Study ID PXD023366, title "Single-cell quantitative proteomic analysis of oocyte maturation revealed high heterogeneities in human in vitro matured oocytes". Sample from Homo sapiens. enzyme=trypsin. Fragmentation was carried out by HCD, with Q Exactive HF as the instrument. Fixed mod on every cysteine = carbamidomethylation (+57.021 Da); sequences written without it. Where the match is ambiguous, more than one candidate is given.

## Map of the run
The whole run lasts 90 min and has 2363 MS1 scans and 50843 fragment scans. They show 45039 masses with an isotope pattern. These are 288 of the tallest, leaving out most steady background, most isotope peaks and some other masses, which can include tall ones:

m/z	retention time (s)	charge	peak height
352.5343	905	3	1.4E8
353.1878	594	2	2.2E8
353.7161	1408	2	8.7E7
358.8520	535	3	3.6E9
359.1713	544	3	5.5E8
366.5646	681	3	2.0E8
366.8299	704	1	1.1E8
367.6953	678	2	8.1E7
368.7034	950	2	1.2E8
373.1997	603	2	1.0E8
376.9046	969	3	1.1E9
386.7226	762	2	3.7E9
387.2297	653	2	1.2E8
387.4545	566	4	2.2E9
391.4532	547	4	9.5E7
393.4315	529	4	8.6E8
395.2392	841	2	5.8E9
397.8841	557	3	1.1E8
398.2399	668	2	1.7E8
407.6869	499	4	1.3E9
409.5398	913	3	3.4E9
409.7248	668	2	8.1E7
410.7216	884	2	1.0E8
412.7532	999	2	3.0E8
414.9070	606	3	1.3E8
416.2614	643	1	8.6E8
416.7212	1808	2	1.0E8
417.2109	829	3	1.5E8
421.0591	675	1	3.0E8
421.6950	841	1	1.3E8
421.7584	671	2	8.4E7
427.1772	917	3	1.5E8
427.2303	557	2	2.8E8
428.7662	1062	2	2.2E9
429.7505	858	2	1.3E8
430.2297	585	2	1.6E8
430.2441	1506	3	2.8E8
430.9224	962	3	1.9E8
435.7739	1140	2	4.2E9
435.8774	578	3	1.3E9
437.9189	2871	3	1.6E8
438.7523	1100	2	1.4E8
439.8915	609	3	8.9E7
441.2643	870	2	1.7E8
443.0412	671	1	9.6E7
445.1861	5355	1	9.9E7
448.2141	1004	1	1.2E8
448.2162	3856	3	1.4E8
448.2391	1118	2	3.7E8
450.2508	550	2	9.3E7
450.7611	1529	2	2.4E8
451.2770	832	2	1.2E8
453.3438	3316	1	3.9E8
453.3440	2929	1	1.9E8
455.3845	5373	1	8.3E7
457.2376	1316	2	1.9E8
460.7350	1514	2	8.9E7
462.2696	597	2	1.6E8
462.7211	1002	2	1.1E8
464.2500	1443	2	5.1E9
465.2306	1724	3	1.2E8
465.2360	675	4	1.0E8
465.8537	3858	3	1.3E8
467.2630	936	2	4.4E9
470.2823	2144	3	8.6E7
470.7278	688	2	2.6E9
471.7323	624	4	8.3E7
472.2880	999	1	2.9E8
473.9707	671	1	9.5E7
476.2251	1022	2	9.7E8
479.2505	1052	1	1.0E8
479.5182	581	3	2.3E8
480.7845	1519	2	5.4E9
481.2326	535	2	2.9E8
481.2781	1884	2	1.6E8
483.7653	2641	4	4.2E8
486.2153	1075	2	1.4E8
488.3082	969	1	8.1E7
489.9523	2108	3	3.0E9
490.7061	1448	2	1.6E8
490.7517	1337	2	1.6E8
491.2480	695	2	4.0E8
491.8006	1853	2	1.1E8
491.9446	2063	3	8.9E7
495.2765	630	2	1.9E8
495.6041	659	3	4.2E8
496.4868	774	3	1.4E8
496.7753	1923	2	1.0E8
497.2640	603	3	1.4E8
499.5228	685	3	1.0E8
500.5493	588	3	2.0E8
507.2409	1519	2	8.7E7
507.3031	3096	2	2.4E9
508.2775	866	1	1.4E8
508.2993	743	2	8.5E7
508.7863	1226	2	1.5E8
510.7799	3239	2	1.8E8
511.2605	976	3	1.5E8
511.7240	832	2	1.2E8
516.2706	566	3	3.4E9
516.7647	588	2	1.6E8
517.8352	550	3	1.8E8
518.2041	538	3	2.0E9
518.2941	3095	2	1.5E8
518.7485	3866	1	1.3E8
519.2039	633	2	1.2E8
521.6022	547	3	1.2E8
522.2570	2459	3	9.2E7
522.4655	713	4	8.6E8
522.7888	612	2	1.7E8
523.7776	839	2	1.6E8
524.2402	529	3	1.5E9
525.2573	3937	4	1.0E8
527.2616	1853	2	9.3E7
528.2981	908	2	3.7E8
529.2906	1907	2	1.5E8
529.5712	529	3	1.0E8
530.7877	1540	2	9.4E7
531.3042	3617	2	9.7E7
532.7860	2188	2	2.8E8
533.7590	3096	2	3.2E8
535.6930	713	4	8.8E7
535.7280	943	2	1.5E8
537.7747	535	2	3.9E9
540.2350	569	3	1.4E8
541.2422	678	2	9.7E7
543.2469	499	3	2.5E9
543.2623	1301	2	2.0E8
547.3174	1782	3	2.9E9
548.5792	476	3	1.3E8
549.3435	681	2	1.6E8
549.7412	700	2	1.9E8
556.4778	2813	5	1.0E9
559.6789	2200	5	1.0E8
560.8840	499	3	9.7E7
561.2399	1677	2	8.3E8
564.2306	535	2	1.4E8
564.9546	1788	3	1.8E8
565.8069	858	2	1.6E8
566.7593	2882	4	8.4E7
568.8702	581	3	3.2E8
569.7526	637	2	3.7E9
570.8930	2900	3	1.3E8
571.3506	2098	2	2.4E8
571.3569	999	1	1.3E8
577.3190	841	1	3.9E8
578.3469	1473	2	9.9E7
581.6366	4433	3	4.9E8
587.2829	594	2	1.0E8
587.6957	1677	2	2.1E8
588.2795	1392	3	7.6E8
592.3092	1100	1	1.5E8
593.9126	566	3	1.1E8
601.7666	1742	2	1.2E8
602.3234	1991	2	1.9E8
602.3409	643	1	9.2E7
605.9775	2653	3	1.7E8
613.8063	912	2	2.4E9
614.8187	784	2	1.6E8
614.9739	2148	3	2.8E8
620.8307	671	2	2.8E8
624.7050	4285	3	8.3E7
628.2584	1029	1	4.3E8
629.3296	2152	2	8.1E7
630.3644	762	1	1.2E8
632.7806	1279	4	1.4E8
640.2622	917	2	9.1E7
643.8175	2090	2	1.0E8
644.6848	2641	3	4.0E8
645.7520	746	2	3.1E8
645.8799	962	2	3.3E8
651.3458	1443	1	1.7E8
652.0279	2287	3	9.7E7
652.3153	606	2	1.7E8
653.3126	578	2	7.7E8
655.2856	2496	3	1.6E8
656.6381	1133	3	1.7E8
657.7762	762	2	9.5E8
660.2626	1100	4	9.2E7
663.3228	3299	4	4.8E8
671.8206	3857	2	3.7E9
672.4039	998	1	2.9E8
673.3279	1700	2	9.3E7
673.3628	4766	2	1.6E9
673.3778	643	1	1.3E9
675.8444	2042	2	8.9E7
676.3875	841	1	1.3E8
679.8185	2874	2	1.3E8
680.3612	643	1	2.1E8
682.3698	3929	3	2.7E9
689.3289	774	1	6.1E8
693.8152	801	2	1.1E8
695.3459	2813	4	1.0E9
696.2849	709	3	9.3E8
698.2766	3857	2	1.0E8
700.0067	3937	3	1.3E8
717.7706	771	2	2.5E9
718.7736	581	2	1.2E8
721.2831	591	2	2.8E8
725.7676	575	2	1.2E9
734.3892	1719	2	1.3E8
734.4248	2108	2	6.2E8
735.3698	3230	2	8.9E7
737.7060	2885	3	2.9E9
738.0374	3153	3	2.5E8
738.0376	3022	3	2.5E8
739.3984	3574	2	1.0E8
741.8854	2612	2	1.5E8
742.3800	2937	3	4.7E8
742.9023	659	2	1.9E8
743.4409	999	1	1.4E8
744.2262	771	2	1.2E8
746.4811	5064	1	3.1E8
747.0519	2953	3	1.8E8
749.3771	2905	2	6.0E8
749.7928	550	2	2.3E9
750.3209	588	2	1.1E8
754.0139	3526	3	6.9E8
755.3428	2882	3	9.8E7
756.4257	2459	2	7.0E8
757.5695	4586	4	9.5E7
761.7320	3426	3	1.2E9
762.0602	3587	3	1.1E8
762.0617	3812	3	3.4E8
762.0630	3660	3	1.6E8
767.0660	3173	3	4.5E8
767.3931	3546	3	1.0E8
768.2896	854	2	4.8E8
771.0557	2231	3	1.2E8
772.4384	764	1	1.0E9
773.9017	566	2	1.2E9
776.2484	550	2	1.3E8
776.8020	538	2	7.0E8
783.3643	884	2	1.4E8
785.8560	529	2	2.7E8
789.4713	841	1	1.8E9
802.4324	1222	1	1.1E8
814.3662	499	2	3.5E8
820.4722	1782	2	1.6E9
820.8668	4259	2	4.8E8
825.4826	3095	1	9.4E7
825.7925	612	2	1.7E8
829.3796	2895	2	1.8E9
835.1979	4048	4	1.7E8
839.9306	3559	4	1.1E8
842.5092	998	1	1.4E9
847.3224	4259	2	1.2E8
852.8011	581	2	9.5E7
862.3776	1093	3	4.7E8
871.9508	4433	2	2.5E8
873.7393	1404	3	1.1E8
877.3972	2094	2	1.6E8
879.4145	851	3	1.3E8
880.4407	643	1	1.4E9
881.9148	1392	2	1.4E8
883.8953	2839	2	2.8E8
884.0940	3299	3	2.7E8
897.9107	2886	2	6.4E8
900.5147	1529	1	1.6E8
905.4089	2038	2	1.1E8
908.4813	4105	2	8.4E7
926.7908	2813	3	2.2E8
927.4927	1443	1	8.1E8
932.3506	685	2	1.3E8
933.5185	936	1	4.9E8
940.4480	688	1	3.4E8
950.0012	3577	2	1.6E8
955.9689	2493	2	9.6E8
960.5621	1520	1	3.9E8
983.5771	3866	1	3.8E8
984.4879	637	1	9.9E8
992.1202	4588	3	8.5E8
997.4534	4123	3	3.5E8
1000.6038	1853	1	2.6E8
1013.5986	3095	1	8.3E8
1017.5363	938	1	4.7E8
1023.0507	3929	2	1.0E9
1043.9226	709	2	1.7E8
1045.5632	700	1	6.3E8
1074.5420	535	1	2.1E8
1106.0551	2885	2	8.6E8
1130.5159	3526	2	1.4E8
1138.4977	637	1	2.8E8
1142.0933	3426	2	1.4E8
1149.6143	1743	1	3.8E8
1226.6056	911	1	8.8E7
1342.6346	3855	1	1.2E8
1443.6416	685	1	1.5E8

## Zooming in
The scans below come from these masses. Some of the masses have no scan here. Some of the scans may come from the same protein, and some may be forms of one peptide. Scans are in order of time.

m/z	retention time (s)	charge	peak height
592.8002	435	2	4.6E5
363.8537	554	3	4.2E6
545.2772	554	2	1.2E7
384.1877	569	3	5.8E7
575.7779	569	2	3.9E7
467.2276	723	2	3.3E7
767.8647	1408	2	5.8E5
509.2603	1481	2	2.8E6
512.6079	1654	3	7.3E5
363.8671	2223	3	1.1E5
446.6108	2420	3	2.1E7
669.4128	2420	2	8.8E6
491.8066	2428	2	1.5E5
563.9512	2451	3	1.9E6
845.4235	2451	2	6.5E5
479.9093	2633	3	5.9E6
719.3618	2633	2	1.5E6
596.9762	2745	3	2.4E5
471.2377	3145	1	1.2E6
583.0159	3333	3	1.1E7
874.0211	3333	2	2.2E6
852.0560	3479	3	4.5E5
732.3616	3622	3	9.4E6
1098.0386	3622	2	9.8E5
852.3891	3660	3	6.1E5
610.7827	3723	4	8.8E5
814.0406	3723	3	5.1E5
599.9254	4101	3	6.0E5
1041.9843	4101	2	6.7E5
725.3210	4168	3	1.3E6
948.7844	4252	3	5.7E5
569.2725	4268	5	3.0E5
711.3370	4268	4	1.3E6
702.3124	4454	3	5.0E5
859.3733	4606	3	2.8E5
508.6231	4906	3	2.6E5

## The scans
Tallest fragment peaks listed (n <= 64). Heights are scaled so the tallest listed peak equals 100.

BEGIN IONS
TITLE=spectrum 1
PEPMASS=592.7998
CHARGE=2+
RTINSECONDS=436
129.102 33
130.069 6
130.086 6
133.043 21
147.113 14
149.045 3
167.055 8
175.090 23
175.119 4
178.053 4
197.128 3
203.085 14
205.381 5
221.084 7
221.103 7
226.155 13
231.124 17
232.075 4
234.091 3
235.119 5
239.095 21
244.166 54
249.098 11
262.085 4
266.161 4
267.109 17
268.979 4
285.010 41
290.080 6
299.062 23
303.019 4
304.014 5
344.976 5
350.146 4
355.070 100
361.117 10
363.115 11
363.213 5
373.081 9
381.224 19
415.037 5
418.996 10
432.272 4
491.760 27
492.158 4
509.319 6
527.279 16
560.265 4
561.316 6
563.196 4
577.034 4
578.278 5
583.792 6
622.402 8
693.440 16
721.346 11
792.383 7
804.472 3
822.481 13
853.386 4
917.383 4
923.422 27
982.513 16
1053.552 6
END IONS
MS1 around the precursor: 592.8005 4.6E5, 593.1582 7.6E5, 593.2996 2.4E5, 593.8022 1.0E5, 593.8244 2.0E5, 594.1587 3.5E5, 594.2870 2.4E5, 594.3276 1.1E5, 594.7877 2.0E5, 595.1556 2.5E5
Ions assigned: 147.11 y1+, 244.17 y2+, 381.22 y3+, 509.32 y4+, 622.40 y5+, 693.44 y6+, 822.48 y7+, 982.51 y8+, 491.76 y8++, 1053.55 y9+, 527.28 y9++, 203.09 b2+, 363.12 b3+, 492.16 b4+, 563.20 b5+, 129.10 y1-H2O+, 130.09 y1-NH3+, 226.16 y2-H2O+, 363.21 y3-H2O+, 804.47 y7-H2O+, 923.42 b8-H2O+, 175.09 a2+, 583.79 prec-H2O++, 361.12 int(ACE), 133.04 imm(C(cam))
Rank 1: MACEALKHPK
Certainty: 0.99
From: NACHT, LRR and PYD domains-containing protein 5 (NLRP5, P59047)

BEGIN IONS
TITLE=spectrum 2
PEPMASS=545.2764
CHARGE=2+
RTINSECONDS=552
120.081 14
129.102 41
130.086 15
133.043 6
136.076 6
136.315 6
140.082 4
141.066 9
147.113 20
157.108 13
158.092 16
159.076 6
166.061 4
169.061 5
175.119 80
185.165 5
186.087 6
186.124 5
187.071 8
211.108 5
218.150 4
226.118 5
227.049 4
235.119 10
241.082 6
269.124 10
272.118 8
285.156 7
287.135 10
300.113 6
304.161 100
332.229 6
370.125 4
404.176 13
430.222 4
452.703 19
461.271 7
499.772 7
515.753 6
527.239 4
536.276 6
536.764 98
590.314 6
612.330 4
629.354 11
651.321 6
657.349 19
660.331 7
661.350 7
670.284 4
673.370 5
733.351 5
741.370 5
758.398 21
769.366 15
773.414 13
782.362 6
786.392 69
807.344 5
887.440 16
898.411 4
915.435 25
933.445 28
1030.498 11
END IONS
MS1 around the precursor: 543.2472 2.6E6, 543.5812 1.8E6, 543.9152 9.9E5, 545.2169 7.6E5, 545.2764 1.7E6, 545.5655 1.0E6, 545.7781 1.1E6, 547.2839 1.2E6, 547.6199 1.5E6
Ions assigned: 175.12 y1+, 304.16 y2+, 660.33 y5+, 773.41 y6+, 933.45 y7+, 430.22 b3+, 657.35 b5+, 786.39 b6+, 915.44 b7+, 157.11 y1-H2O+, 158.09 y1-NH3+, 287.14 y2-NH3+, 300.11 b2-NH3+, 527.24 b4-NH3+, 769.37 b6-NH3+, 898.41 b7-NH3+, 629.35 a5+, 758.40 a6+, 887.44 a7+, 536.28 prec-H2O++, 536.76 prec-NH3++, 133.04 imm(C(cam))
Rank 1: RCLNLEER
Certainty: 0.99
From: NACHT, LRR and PYD domains-containing protein 5 (NLRP5, P59047)

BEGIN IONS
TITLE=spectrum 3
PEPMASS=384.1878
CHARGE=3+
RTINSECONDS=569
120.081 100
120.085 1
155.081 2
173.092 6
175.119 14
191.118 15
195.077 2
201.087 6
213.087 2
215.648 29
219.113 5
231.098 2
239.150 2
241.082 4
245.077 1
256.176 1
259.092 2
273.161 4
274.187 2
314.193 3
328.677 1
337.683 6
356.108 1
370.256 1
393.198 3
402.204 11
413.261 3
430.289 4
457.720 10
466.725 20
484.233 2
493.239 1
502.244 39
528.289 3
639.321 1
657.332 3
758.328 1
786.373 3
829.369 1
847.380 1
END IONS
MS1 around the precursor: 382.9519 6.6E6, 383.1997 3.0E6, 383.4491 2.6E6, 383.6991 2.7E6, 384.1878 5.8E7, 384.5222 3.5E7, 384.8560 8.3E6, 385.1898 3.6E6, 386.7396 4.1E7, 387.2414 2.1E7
Ions assigned: 175.12 y1+, 430.29 y3+, 215.65 y3++, 273.16 y4++, 337.68 y5++, 402.20 y6++, 466.73 y7++, 502.24 y8++, 219.11 b2+, 314.19 y2-NH3+, 413.26 y3-NH3+, 528.29 y4-NH3+, 657.33 y5-NH3+, 328.68 y5-H2O++, 786.37 y6-NH3+, 393.20 y6-H2O++, 457.72 y7-H2O++, 493.24 y8-H2O++, 191.12 a2+, 173.09 int(AE-CO), 201.09 int(AE), 231.10 int(EE-CO), 241.08 int(EE-H2O), 245.08 int(ED), 256.18 int(VR), 259.09 int(EE), 120.08 imm(F)
Rank 1: FAEEEDVRR
Certainty: 0.99
From: NACHT, LRR and PYD domains-containing protein 5 (NLRP5, P59047)

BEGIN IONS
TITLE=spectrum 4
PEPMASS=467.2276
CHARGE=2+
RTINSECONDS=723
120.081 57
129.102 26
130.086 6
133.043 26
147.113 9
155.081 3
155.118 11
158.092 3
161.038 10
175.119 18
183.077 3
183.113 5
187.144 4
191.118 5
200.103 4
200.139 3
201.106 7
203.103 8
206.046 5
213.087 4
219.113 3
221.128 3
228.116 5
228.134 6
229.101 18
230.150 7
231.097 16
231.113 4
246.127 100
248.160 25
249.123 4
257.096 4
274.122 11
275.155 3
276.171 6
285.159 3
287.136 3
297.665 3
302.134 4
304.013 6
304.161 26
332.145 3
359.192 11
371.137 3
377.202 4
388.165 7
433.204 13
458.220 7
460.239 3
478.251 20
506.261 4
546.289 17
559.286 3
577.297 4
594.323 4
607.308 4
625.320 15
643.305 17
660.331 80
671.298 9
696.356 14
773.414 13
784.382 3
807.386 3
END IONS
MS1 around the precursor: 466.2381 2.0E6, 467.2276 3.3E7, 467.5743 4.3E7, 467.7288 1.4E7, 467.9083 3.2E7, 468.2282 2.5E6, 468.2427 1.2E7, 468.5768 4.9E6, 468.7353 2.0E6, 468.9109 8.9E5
Relative to scan 2, the neutral mass is about 156.10 Da lighter. The peaks in common include that scan's y1+, y2+, y5+ and y6+. Shifted by that mass: that scan's b3+ to 274.12 (b2+ here).
Ions assigned: 175.12 y1+, 304.16 y2+, 433.20 y3+, 546.29 y4+, 660.33 y5+, 773.41 y6+, 274.12 b2+, 388.17 b3+, 158.09 y1-NH3+, 287.14 y2-NH3+, 643.31 y5-NH3+, 371.14 b3-NH3+, 133.04 a1+, 246.13 a2+, 458.22 prec-H2O++, 200.14 int(LN-CO), 228.13 int(LN)
Rank 1: CLNLEER
Certainty: 0.99
From: NACHT, LRR and PYD domains-containing protein 5 (NLRP5, P59047)
Apparently also in the isolation window: FKTEAQAFTETK/3 at m/z 467.57, with 147.11 y1+, 248.16 y2+, 276.17 b2+, 377.20 y3+, 478.25 y4+, 506.26 b4+, 577.30 b5+, 625.32 y5+, 696.36 y6+

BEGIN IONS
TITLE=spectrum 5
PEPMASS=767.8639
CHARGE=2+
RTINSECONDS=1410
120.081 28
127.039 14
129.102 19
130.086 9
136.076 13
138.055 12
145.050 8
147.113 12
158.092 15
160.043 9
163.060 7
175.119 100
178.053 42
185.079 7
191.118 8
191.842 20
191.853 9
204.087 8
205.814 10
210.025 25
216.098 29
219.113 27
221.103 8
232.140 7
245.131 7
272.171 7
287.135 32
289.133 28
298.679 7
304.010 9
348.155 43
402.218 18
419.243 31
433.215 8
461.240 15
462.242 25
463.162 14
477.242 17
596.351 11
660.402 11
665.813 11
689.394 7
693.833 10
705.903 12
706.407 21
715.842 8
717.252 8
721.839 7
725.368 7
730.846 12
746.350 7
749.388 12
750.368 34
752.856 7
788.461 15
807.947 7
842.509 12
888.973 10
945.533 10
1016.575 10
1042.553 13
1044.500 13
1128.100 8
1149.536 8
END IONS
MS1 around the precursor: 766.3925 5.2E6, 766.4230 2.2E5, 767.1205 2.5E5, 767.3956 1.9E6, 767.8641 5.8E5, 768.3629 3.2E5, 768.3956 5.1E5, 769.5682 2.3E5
Ions assigned: 147.11 y1+, 1149.54 y11+, 216.10 b2+, 287.14 b3+, 129.10 y1-H2O+, 130.09 y1-NH3+, 715.84 y14-NH3++
Rank 1: SQAVQQDSATAAETK
Certainty: 0.35
From: NACHT, LRR and PYD domains-containing protein 5 (NLRP5, P59047), if the peptide is right

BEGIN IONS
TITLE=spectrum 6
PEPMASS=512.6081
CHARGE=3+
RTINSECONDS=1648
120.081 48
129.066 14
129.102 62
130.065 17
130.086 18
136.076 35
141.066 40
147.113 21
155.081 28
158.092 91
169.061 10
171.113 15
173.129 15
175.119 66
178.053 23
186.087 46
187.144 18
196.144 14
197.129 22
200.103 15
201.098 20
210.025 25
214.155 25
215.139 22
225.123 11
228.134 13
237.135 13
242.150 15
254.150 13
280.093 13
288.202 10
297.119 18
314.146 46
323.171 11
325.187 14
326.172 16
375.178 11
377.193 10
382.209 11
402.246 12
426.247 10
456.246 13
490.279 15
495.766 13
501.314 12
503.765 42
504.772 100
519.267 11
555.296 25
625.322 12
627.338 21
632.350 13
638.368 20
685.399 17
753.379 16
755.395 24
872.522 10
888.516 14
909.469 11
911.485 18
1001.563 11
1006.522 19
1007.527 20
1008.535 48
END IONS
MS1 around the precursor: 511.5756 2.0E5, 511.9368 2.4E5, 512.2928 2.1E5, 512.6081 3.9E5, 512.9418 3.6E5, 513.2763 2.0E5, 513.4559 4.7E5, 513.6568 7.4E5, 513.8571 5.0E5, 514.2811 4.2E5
Ions assigned: 175.12 y1+, 377.19 y2+, 490.28 y3+, 627.34 y4+, 755.40 y5+, 911.49 y7+, 456.25 y7++, 1008.54 y8+, 504.77 y8++, 555.30 y9++, 186.09 b2+, 314.15 b3+, 169.06 b2-NH3+, 297.12 b3-NH3+, 158.09 a2+, 254.15 int(PGV), 382.21 int(PGVQ), 519.27 int(PGVQH), 632.35 int(PGVQHL)
Rank 1: NAQITPGVQHLW(+15.99)R
Certainty: 0.90
From: NACHT, LRR and PYD domains-containing protein 5 (NLRP5, P59047)

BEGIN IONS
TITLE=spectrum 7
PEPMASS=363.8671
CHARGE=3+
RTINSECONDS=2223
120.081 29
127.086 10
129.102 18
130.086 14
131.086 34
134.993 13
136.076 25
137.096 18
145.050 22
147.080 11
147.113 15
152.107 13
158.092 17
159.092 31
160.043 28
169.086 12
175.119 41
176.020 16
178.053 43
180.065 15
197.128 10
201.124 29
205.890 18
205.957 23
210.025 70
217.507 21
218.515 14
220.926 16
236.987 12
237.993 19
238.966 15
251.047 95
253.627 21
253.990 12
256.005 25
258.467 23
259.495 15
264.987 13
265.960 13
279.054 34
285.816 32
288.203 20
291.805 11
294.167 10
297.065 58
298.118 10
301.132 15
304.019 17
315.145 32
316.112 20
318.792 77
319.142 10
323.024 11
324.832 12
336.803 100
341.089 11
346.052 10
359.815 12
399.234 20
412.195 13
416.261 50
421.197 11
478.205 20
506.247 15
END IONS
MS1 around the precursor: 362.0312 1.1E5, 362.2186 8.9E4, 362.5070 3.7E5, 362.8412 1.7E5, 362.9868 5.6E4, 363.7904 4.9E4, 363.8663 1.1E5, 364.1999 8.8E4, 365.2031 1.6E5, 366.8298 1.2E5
Ions assigned: 175.12 y1+, 288.20 y2+, 416.26 y3+, 315.15 b2+, 478.21 b3+, 158.09 y1-NH3+, 399.23 y3-NH3+, 298.12 b2-NH3+, 136.08 imm(Y), 159.09 imm(W)
Rank 1: WQYPVQIR
Certainty: 0.95
From: NACHT, LRR and PYD domains-containing protein 5 (NLRP5, P59047)

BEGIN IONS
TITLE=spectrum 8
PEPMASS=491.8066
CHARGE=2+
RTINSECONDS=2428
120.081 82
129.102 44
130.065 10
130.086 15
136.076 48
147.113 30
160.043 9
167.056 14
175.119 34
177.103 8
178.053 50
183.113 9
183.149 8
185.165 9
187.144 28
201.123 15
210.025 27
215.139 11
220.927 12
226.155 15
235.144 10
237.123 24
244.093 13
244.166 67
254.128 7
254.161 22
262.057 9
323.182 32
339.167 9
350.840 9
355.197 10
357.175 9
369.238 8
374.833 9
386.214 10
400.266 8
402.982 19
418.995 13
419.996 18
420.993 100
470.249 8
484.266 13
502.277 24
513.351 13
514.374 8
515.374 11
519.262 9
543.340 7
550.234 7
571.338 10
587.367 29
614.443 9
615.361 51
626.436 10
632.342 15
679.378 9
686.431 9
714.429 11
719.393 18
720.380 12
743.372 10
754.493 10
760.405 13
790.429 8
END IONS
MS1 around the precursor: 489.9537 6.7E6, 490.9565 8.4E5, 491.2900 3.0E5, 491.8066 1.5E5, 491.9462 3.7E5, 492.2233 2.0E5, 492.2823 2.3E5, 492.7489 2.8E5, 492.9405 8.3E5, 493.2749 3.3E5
Ions assigned: 175.12 y1+, 400.27 y3+, 513.35 y4+, 626.44 y5+, 754.49 y6+, 357.18 b3+, 254.16 y2-H2O+, 369.24 y6-NH3++, 339.17 b3-H2O+, 201.12 a2+
Rank 1: EVQLLKPR
Certainty: 0.75
From: NACHT, LRR and PYD domains-containing protein 5 (NLRP5, P59047), if the peptide is right

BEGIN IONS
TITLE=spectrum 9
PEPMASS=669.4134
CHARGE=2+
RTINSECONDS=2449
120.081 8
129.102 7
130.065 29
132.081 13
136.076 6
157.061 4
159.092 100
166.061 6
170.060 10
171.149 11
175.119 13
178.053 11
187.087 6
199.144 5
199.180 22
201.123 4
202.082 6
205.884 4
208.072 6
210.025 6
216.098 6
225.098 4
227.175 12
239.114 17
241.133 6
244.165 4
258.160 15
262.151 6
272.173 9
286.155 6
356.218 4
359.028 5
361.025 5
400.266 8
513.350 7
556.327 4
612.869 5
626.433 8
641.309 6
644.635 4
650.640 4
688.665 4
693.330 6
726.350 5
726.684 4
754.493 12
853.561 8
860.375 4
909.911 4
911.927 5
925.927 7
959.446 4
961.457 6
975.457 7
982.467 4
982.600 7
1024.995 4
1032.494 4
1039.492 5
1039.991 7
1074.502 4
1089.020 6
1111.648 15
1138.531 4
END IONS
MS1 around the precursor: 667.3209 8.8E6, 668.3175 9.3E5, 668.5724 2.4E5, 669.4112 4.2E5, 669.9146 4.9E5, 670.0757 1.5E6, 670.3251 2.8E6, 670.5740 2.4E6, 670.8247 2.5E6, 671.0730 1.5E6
Ions assigned: 175.12 y1+, 272.17 y2+, 400.27 y3+, 513.35 y4+, 626.43 y5+, 754.49 y6+, 853.56 y7+, 982.60 y8+, 1111.65 y9+, 556.33 y9++, 612.87 y10++, 227.18 b2+, 356.22 b3+, 199.18 a2+
Rank 1: LLEEVQLLKPR
Certainty: 0.99
From: NACHT, LRR and PYD domains-containing protein 5 (NLRP5, P59047)

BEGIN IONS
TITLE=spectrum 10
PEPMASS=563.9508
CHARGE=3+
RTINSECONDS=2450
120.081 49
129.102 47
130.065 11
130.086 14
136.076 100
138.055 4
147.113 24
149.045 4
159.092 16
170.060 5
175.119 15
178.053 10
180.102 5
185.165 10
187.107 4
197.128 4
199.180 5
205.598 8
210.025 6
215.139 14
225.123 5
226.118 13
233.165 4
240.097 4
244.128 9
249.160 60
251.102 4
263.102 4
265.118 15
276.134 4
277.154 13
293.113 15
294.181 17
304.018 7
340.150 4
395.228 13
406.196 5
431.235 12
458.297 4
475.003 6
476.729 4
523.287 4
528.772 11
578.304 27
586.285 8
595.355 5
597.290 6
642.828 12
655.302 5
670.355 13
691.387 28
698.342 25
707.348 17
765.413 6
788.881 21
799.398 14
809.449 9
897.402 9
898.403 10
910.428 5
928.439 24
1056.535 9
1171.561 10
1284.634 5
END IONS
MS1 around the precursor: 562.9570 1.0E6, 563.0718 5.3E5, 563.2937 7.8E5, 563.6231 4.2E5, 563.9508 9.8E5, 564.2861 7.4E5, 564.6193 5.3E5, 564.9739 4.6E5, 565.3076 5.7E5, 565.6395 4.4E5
Ions assigned: 147.11 y1+, 294.18 y2+, 395.23 y3+, 523.29 y4+, 670.36 y5+, 799.40 y6+, 928.44 y7+, 1056.54 y8+, 528.77 y8++, 1171.56 y9+, 586.29 y9++, 1284.63 y10+, 642.83 y10++, 707.35 y11++, 788.88 y12++, 277.15 b2+, 406.20 b3+, 129.10 y1-H2O+, 130.09 y1-NH3+, 910.43 y7-H2O+, 698.34 y11-H2O++, 249.16 a2+, 244.13 int(DK), 265.12 int(YE-CO), 276.13 int(FQ), 293.11 int(YE), 120.08 imm(F), 136.08 imm(Y)
Rank 1: LYELDKEEFQTFK
Certainty: 0.99
From: NACHT, LRR and PYD domains-containing protein 5 (NLRP5, P59047)

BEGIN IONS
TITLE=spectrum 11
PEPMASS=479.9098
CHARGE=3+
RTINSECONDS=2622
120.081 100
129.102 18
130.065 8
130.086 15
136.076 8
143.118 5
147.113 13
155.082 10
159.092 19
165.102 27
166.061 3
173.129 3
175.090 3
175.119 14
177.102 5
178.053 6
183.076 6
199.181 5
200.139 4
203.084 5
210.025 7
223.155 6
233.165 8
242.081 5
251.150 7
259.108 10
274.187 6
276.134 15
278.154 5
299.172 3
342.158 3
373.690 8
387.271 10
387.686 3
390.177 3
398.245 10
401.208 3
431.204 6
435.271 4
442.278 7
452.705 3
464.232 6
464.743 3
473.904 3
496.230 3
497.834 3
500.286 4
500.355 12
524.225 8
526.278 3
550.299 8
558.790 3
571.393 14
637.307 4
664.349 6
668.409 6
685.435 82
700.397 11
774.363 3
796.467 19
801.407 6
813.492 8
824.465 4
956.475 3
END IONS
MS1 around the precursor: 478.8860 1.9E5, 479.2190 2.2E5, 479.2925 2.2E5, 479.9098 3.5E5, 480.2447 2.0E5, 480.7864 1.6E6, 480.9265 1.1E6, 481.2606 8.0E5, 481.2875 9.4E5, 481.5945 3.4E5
Ions assigned: 147.11 y1+, 278.15 y2+, 464.23 y3+, 664.35 y5+, 801.41 y6+, 401.21 y6++, 526.28 y8++, 183.08 b2+, 524.23 b5+, 637.31 b6+, 774.36 b7+, 387.69 b7++, 431.20 b8++, 129.10 y1-H2O+, 130.09 y1-NH3+, 956.48 b9-H2O+, 155.08 a2+, 496.23 a5+, 473.90 prec-H2O+++, 342.16 int(GFH), 120.08 imm(F), 159.09 imm(W)
Rank 1: (-17.03)-QAGFHIHSLWMK
Certainty: 0.99
From: NACHT, LRR and PYD domains-containing protein 5 (NLRP5, P59047)
Apparently also in the isolation window: FQNALLVR/2 at m/z 480.78, with 175.12 y1+, 274.19 y2+, 276.13 b2+, 387.27 y3+, 390.18 b3+, 500.36 y4+, 571.39 y5+, 685.44 y6+, 813.49 y7+

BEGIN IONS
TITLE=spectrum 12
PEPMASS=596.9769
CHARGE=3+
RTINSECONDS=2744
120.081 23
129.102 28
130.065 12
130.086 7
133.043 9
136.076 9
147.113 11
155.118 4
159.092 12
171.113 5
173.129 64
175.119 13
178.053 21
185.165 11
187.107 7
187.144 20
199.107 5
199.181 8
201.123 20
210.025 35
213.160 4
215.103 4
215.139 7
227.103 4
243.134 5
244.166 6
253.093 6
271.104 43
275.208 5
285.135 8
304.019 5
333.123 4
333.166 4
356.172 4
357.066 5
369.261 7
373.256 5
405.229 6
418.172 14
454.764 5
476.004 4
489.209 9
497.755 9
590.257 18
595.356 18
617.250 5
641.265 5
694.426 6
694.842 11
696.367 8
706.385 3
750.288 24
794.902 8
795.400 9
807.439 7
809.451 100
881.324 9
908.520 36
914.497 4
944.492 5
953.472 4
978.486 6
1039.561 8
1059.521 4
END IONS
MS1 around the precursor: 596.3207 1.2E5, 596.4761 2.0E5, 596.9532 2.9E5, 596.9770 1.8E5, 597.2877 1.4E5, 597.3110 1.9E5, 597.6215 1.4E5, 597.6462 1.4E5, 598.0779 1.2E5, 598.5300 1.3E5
Ions assigned: 175.12 y1+, 373.26 y3+, 706.39 y6+, 807.44 y7+, 944.49 y8+, 1059.52 y9+, 694.84 y12++, 794.90 y14++, 201.12 b2+, 173.13 a2+, 120.08 imm(F), 795.40 y14++ 13C
Rank 1: TVTVSLEDHTFADVVR
Certainty: 0.99
From: Protein O-linked-mannose beta-1,4-N-acetylglucosaminyltransferase 2 (POMGNT2, Q8NAT1)

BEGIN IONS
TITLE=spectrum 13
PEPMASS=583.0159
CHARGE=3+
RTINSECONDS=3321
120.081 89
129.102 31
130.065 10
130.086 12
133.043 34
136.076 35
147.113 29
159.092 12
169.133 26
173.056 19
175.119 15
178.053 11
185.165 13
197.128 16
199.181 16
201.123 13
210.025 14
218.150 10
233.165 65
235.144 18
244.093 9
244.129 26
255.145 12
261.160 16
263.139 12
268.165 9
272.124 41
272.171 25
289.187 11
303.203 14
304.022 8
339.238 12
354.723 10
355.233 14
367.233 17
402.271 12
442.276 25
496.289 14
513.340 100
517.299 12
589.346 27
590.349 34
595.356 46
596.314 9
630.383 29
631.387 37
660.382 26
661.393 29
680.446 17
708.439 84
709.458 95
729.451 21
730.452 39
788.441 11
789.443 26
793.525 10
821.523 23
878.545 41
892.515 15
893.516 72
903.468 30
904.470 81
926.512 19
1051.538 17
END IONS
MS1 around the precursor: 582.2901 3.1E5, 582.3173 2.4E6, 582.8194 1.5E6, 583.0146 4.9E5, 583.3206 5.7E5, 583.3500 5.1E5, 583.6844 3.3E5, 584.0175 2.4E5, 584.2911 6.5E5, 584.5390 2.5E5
Ions assigned: 147.11 y1+, 303.20 y3+, 513.34 y5+, 709.46 y7+, 355.23 y7++, 926.51 y9+, 496.29 b4+, 595.36 b5+, 708.44 b6+, 354.72 b6++, 821.52 b7+, 878.55 b8+, 129.10 y1-H2O+, 130.09 y1-NH3+, 175.12 b3-H2O++, 680.45 a6+, 793.53 a7+, 268.17 int(PLG), 367.23 int(VPLG), 133.04 imm(C(cam))
Rank 1: RPLEVLLGCPVPLGVK
Certainty: 0.99
From: NACHT, LRR and PYD domains-containing protein 5 (NLRP5, P59047)
Apparently also in the isolation window: LFDQAFGLPR/2 at m/z 582.31, with 261.16 b2+, 272.17 y2+, 442.28 y4+, 589.35 y5+, 660.38 y6+, 788.44 y7+, 903.47 y8+

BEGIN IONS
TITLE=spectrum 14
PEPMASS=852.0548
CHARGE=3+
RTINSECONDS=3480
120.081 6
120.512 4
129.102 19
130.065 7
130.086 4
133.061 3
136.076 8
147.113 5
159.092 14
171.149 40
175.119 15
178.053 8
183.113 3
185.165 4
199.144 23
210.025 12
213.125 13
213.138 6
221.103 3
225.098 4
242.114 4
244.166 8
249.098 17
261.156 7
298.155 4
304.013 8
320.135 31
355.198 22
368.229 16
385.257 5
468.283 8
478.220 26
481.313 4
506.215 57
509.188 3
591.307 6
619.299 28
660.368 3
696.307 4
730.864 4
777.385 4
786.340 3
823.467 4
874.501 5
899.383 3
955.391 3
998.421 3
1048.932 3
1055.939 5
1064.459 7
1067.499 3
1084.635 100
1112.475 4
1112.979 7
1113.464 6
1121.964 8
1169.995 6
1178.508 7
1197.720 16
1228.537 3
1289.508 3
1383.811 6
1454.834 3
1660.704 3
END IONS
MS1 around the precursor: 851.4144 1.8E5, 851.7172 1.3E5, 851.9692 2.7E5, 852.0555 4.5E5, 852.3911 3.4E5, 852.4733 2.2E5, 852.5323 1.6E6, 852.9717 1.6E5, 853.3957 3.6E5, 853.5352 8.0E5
Ions assigned: 133.06 y1+, 261.16 y2+, 1067.50 y7+, 1660.70 y12+, 899.38 y13++, 1064.46 y16++, 1121.96 y17++, 1178.51 y18++, 199.14 b2+, 1055.94 y16-NH3++, 1170.00 y18-NH3++, 171.15 a2+, 120.08 imm(F), 136.08 imm(Y), 159.09 imm(W)
Rank 1: VVIDGSWHSFDEDDRYWWKN
Certainty: 0.90
From: NACHT, LRR and PYD domains-containing protein 5 (NLRP5, P59047)

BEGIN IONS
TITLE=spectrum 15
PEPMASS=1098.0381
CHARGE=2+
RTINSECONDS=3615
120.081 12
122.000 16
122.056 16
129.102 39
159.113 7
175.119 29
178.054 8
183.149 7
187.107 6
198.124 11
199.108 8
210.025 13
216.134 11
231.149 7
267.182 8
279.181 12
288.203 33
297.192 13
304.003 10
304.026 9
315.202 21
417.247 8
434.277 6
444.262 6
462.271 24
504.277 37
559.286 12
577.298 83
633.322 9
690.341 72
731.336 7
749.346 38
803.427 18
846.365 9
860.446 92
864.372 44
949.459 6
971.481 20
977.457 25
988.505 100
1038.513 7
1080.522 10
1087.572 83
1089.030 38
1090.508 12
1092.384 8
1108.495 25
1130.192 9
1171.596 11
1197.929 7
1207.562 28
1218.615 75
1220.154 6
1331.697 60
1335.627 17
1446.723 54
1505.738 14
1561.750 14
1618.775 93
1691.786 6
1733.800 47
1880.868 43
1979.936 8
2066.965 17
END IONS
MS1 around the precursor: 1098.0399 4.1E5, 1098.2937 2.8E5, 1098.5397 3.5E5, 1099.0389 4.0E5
Ions assigned: 175.12 y1+, 288.20 y2+, 417.25 y3+, 504.28 y4+, 633.32 y5+, 690.34 y6+, 803.43 y7+, 860.45 y8+, 988.51 y9+, 1087.57 y10+, 1218.62 y11+, 1331.70 y12+, 1446.72 y13+, 1561.75 y14+, 1618.78 y15+, 1733.80 y16+, 1880.87 y17+, 1979.94 y18+, 2066.97 y19+, 216.13 b2+, 315.20 b3+, 462.27 b4+, 577.30 b5+, 749.35 b7+, 864.37 b8+, 977.46 b9+, 1108.50 b10+, 1207.56 b11+, 1335.63 b12+, 1505.74 b14+, 1691.79 b16+, 971.48 y9-NH3+, 198.12 b2-H2O+, 199.11 b2-NH3+, 297.19 b3-H2O+, 444.26 b4-H2O+, 559.29 b5-H2O+, 731.34 b7-H2O+, 846.37 b8-H2O+, 434.28 a4+, 949.46 a9+, 1089.03 prec-H2O++, 159.11 int(SV-CO), 187.11 int(SV), 120.08 imm(F)
Rank 1: KSVFDGDDLMVQGLGESELR
Certainty: 0.99
From: NACHT, LRR and PYD domains-containing protein 5 (NLRP5, P59047)

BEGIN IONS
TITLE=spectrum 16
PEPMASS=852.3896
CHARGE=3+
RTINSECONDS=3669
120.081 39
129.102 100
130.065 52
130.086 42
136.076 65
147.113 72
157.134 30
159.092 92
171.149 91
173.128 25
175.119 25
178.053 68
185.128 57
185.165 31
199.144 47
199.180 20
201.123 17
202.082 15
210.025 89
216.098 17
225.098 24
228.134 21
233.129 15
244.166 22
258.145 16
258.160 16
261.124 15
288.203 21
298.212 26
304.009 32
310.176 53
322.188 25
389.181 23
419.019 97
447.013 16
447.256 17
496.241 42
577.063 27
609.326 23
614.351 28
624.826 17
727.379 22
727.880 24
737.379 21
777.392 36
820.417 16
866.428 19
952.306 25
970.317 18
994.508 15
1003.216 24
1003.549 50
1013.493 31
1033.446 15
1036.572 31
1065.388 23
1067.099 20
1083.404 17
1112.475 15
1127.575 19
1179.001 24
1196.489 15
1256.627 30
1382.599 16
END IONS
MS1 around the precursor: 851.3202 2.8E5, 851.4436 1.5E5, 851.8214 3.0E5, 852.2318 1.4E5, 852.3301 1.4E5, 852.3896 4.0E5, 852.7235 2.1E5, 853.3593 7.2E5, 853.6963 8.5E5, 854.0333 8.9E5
Ions assigned: 199.14 b2+, 171.15 a2+, 120.08 imm(F), 136.08 imm(Y), 159.09 imm(W)
Rank 1: VVIDGSWHSFDEDDRYWWKN with an M+1 precursor
Certainty: 0.30
Could also be: TVYAPSPNSDDFNRESPSYPSPK, probability 0.05
From: NACHT, LRR and PYD domains-containing protein 5 (NLRP5, P59047), if the peptide is right

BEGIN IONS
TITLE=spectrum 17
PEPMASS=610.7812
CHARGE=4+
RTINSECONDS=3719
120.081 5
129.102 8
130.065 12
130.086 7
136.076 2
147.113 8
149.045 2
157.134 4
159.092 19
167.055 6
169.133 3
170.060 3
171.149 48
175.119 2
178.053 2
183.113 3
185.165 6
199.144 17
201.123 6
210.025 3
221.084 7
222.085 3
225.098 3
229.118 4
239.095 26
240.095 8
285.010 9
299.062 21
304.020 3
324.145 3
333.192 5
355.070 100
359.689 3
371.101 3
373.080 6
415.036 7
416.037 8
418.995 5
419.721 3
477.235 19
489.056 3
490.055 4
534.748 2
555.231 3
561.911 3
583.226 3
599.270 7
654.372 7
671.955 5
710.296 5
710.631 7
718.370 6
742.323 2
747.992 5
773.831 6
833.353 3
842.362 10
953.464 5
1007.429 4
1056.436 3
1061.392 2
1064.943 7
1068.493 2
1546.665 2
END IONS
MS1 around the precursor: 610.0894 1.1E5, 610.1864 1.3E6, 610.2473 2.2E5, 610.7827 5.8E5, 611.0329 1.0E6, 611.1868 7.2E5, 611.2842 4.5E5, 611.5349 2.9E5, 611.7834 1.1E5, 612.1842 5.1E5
Against scan 14, this peptide measures about 114.05 Da lighter. Recurring here: scan 14's b2+. Moved by the same mass, divided by the ion's charge: that scan's y2+ to 147.11 (y1+ here), y7+ to 953.46 (y6+ here), y12+ to 1546.67 (y11+ here), y13++ to 842.36 (y12++ here), y16++ to 1007.43 (y15++ here).
Ions assigned: 147.11 y1+, 333.19 y2+, 419.72 y5++, 953.46 y6+, 477.24 y6++, 1068.49 y7+, 534.75 y7++, 599.27 y8++, 1546.67 y11+, 773.83 y11++, 842.36 y12++, 561.91 y12+++, 1007.43 y15++, 671.96 y15+++, 1064.94 y16++, 710.30 y16+++, 747.99 y17+++, 199.14 b2+, 129.10 y1-H2O+, 130.09 y1-NH3+, 833.35 y12-H2O++, 1056.44 y16-NH3++, 171.15 a2+, 120.08 imm(F), 136.08 imm(Y), 159.09 imm(W), 710.63 y16+++ 13C
Rank 1: VVIDGSWHSFDEDDRYWWK
Certainty: 0.99
From: NACHT, LRR and PYD domains-containing protein 5 (NLRP5, P59047)

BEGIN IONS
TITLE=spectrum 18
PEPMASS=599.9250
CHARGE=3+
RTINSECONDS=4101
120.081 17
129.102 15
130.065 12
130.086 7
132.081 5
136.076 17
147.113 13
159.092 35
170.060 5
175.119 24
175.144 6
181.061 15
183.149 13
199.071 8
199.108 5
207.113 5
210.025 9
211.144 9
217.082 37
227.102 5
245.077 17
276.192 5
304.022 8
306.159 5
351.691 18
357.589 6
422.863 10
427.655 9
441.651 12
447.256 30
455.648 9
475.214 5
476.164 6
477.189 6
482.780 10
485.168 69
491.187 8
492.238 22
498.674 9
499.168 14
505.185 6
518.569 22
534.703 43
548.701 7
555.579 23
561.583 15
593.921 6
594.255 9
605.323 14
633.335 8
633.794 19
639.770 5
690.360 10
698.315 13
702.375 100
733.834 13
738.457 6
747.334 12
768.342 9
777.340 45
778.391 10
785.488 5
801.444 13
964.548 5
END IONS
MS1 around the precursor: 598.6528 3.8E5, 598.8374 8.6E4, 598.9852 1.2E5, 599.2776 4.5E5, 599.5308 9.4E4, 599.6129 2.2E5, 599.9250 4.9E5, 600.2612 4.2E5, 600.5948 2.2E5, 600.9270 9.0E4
Ions assigned: 175.12 y1+, 306.16 y2+, 492.24 y3+, 605.32 y4+, 702.38 y5+, 351.69 y5++, 801.44 y6+, 698.32 y11++, 733.83 y12++, 518.57 y13+++, 561.58 y14+++, 245.08 b2+, 475.21 y3-NH3+, 768.34 y13-H2O++, 217.08 a2+, 593.92 prec-H2O+++, 594.26 prec-NH3+++, 183.15 int(PL-CO), 211.14 int(PL), 159.09 imm(W)
Rank 1: DESAEACPVVPLWMR + a calcium ion in place of two protons (+37.947 Da) (site open)
Certainty: 0.90
From: NACHT, LRR and PYD domains-containing protein 5 (NLRP5, P59047)

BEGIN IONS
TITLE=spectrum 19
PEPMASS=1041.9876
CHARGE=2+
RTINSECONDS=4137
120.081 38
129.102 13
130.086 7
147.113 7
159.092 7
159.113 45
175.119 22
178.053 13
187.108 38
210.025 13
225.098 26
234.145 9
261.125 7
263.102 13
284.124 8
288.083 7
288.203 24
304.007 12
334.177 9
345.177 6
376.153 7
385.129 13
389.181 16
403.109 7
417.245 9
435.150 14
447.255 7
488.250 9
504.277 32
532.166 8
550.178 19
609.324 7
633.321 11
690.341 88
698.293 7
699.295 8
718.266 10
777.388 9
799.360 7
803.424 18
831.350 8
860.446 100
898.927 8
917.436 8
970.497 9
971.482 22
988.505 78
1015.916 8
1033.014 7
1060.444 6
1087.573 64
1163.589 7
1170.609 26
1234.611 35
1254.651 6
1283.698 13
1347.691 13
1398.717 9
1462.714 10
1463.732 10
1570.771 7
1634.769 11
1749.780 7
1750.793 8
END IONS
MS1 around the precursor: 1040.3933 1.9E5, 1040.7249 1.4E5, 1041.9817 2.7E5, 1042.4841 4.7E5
Relative to scan 15, this peptide measures about 112.10 Da lighter. Recurring here: that scan's y3+, y4+, y5+, y6+, y7+, y8+, y9+ and y10+.
Ions assigned: 175.12 y1+, 288.20 y2+, 417.25 y3+, 504.28 y4+, 633.32 y5+, 690.34 y6+, 803.42 y7+, 860.45 y8+, 988.51 y9+, 1087.57 y10+, 1234.61 y11+, 1347.69 y12+, 1462.71 y13+, 1634.77 y15+, 1749.78 y16+, 187.11 b2+, 334.18 b3+, 970.50 y9-H2O+, 971.48 y9-NH3+, 1170.61 y11-CH4SO+, 1283.70 y12-CH4SO+, 1398.72 y13-CH4SO+, 1570.77 y15-CH4SO+, 718.27 b7-H2O+, 831.35 b8-H2O+, 159.11 a2+, 261.13 int(LM(+15.99)), 263.10 int(FD), 288.08 int(DGD), 376.15 int(DLM(+15.99)), 403.11 int(DGDD), 435.15 int(FDGD), 488.25 int(LM(+15.99)VQ), 120.08 imm(F), 1750.79 y16+ 13C
Rank 1: SVFDGDDLM(+15.99)VQGLGESELR
Certainty: 0.99
From: NACHT, LRR and PYD domains-containing protein 5 (NLRP5, P59047)

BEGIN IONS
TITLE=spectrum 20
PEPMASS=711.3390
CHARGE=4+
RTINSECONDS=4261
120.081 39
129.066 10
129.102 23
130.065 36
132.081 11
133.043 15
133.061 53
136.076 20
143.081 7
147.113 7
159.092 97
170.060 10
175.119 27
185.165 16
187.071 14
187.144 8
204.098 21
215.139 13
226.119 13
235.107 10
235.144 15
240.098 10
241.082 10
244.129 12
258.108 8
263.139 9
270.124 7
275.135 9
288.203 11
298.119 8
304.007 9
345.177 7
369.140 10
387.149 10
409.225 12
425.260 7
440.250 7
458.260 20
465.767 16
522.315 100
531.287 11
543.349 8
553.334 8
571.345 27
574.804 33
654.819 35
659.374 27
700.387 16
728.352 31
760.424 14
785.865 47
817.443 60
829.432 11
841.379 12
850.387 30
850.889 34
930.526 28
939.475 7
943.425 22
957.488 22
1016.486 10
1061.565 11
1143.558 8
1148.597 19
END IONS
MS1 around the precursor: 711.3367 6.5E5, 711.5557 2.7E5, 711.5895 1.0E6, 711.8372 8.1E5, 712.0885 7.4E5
Ions assigned: 175.12 y1+, 288.20 y2+, 425.26 y3+, 522.32 y4+, 659.37 y5+, 760.42 y6+, 817.44 y7+, 409.23 y7++, 930.53 y8+, 465.77 y8++, 1061.57 y9+, 531.29 y9++, 1148.60 y10+, 574.80 y10++, 654.82 y11++, 728.35 y12++, 785.87 y13++, 850.39 y14++, 943.43 y15++, 244.13 b2+, 345.18 b3+, 458.26 b4+, 571.35 b5+, 700.39 b6+, 829.43 b7+, 957.49 b8+, 1143.56 b9+, 841.38 y14-H2O++, 226.12 b2-H2O+, 440.25 b4-H2O+, 553.33 b5-H2O+, 939.48 b8-H2O+, 543.35 a5+, 187.14 int(TL-CO), 215.14 int(TL), 240.10 int(EQ-H2O), 258.11 int(EQ), 369.14 int(EEQ-H2O), 387.15 int(EEQ), 120.08 imm(F), 133.04 imm(C(cam)), 159.09 imm(W), 850.89 y14++ 13C
Rank 1: DKTLIEEQWEDFCSMLGTHPHLR
Certainty: 0.99
From: NACHT, LRR and PYD domains-containing protein 5 (NLRP5, P59047)

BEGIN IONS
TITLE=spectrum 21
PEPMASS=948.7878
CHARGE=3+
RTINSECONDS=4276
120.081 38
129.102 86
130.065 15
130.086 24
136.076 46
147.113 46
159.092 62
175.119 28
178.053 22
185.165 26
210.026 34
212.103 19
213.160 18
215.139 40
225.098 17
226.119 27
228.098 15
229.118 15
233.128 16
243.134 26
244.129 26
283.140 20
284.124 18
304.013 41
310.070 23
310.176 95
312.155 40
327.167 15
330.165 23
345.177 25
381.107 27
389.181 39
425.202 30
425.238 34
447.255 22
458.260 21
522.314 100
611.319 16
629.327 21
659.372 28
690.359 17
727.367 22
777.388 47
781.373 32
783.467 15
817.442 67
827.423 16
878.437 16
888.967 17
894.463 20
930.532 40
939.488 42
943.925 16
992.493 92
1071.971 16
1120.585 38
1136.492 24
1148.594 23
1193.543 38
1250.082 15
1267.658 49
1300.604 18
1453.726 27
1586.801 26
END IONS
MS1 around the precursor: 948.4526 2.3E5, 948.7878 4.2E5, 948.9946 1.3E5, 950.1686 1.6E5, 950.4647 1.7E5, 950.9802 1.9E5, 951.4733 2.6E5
Ions assigned: 175.12 y1+, 522.31 y4+, 659.37 y5+, 817.44 y7+, 930.53 y8+, 1148.59 y10+, 1071.97 y17++, 1136.49 y18++, 244.13 b2+, 345.18 b3+, 458.26 b4+, 226.12 b2-H2O+, 327.17 b3-H2O+, 939.49 b8-H2O+, 120.08 imm(F), 159.09 imm(W)
Rank 1: DKTLIEEQWEDFCSMLGTHPHLR with an M+2 precursor
Certainty: 0.98
From: NACHT, LRR and PYD domains-containing protein 5 (NLRP5, P59047)

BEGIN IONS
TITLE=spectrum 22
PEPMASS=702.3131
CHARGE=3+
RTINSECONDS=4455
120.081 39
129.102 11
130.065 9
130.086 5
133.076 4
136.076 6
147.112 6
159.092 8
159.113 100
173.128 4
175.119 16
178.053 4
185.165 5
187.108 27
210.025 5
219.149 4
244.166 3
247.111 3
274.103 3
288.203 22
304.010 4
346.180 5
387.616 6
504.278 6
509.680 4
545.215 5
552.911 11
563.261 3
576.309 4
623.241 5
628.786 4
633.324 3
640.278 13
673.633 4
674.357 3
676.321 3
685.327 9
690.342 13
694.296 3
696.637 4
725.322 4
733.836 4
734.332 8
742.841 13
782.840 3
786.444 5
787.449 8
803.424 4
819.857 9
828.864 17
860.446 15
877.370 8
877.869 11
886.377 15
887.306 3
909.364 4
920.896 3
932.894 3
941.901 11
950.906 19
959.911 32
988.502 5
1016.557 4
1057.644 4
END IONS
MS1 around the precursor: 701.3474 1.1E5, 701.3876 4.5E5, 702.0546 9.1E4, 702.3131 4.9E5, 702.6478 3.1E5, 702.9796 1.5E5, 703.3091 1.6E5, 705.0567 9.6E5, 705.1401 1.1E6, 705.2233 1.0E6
Ions assigned: none made
Rank 1: unknown

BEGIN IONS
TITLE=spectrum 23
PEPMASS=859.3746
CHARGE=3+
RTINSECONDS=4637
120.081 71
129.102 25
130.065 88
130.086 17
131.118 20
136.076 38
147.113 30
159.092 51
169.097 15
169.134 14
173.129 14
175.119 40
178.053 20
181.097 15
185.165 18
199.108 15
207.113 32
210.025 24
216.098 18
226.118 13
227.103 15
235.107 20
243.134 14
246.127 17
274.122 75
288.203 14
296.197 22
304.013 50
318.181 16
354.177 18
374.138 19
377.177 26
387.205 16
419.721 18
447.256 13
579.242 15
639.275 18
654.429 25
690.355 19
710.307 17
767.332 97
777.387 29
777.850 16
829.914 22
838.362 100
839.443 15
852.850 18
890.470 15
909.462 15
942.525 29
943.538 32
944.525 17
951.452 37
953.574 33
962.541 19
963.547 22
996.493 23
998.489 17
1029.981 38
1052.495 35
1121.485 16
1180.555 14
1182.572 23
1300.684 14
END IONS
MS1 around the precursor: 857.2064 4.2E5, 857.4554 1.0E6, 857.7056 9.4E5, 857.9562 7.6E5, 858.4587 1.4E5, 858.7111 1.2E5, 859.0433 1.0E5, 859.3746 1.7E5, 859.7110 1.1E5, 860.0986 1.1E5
Ions assigned: 175.12 y1+, 377.18 y3+, 639.28 y5+, 710.31 y6+, 767.33 y7+, 838.36 y8+, 951.45 y9+, 1052.50 y10+, 1180.56 y11+, 235.11 b2+, 579.24 b5+, 207.11 a2+, 374.14 int(PEM(+15.99)), 120.08 imm(F), 159.09 imm(W)
Rank 1: SFENTAADWPEM(+15.99)QTLAGAFDSDR with an M+1 precursor
Certainty: 0.90
Could also be: SFENTAADW(+15.99)PEMQTLAGAFDSDR with an M+1 precursor, probability 0.05
From: NACHT, LRR and PYD domains-containing protein 5 (NLRP5, P59047)

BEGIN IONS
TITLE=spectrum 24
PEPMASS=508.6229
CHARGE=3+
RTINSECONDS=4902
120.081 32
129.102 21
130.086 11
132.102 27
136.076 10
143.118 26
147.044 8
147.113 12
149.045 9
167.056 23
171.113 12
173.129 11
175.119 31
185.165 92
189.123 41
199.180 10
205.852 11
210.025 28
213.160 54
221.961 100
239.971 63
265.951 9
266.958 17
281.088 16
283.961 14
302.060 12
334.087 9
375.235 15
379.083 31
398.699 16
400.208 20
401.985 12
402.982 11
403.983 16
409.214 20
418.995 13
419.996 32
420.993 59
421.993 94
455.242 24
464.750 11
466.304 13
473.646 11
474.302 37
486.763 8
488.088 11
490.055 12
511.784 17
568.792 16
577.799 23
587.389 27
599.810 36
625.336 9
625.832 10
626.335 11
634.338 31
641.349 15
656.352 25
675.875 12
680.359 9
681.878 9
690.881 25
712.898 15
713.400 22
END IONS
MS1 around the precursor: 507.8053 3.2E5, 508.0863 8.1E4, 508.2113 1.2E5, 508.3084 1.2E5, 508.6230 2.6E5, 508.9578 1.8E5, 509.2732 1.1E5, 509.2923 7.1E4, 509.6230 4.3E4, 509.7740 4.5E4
Ions assigned: 175.12 y1+, 375.24 y3+, 474.30 y4+, 587.39 y5+, 599.81 y10++, 400.21 y10+++, 656.35 y11++, 712.90 y12++, 213.16 b2+, 185.17 a2+, 120.08 imm(F), 713.40 y12++ 13C
Rank 1: VLLPESFLIVTVR plus a calcium ion in place of two protons (+37.947 Da), site not determined
Certainty: 0.90
From: NACHT, LRR and PYD domains-containing protein 5 (NLRP5, P59047)

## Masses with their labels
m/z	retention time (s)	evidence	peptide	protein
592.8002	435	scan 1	MACEALKHPK	NLRP5
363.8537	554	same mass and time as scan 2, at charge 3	RCLNLEER	NLRP5
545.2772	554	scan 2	RCLNLEER	NLRP5
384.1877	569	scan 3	FAEEEDVRR	NLRP5
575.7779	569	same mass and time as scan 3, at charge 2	FAEEEDVRR	NLRP5
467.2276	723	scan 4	CLNLEER	NLRP5
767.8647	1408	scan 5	SQAVQQDSATAAETK (only a guess)	NLRP5, if the peptide is right
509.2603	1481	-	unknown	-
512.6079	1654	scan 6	NAQITPGVQHLW(+15.99)R	NLRP5
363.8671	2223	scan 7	WQYPVQIR	NLRP5
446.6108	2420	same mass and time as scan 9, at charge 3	LLEEVQLLKPR	NLRP5
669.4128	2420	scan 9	LLEEVQLLKPR	NLRP5
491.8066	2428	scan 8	EVQLLKPR (uncertain)	NLRP5, if the peptide is right
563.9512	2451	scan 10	LYELDKEEFQTFK	NLRP5
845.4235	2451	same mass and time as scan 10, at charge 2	LYELDKEEFQTFK	NLRP5
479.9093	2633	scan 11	(-17.03)-QAGFHIHSLWMK	NLRP5
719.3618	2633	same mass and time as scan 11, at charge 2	(-17.03)-QAGFHIHSLWMK	NLRP5
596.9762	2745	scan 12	TVTVSLEDHTFADVVR	POMGNT2
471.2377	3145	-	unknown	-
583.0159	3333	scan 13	RPLEVLLGCPVPLGVK	NLRP5
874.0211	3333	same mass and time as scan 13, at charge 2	RPLEVLLGCPVPLGVK	NLRP5
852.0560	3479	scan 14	VVIDGSWHSFDEDDRYWWKN	NLRP5
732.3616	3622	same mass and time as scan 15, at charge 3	KSVFDGDDLMVQGLGESELR	NLRP5
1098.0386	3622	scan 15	KSVFDGDDLMVQGLGESELR	NLRP5
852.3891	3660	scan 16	VVIDGSWHSFDEDDRYWWKN with an M+1 precursor (only a guess)	NLRP5, if the peptide is right
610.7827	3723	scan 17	VVIDGSWHSFDEDDRYWWK	NLRP5
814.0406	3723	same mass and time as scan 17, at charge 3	VVIDGSWHSFDEDDRYWWK	NLRP5
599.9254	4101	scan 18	DESAEACPVVPLWMR with a calcium ion in place of two protons (+37.947 Da) (unlocalised)	NLRP5
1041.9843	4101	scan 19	SVFDGDDLM(+15.99)VQGLGESELR	NLRP5
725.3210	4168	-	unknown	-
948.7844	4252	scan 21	DKTLIEEQWEDFCSMLGTHPHLR with an M+2 precursor	NLRP5
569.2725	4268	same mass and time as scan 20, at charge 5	DKTLIEEQWEDFCSMLGTHPHLR	NLRP5
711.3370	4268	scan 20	DKTLIEEQWEDFCSMLGTHPHLR	NLRP5
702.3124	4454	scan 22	unknown	-
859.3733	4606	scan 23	SFENTAADWPEM(+15.99)QTLAGAFDSDR with an M+1 precursor (site uncertain)	NLRP5
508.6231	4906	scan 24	VLLPESFLIVTVR with a calcium ion in place of two protons (+37.947 Da); the site is not settled	NLRP5

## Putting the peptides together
- Scans 1, 2, 3, 4, 6, 7, 9, 10, 11, 13, 14, 15, 17, 18, 19, 20, 21, 23 and 24: 18 peptides of NACHT, LRR and PYD domains-containing protein 5 (NLRP5, P59047). These scans cover residues 69-81, 243-274, 398-410, 518-525, 543-562, 623-634, 647-662, 747-784, 819-831, 856-865, 1161-1168 and 1170-1200 of its 1200 residues. Scans 5, 8 and 16 may belong here too.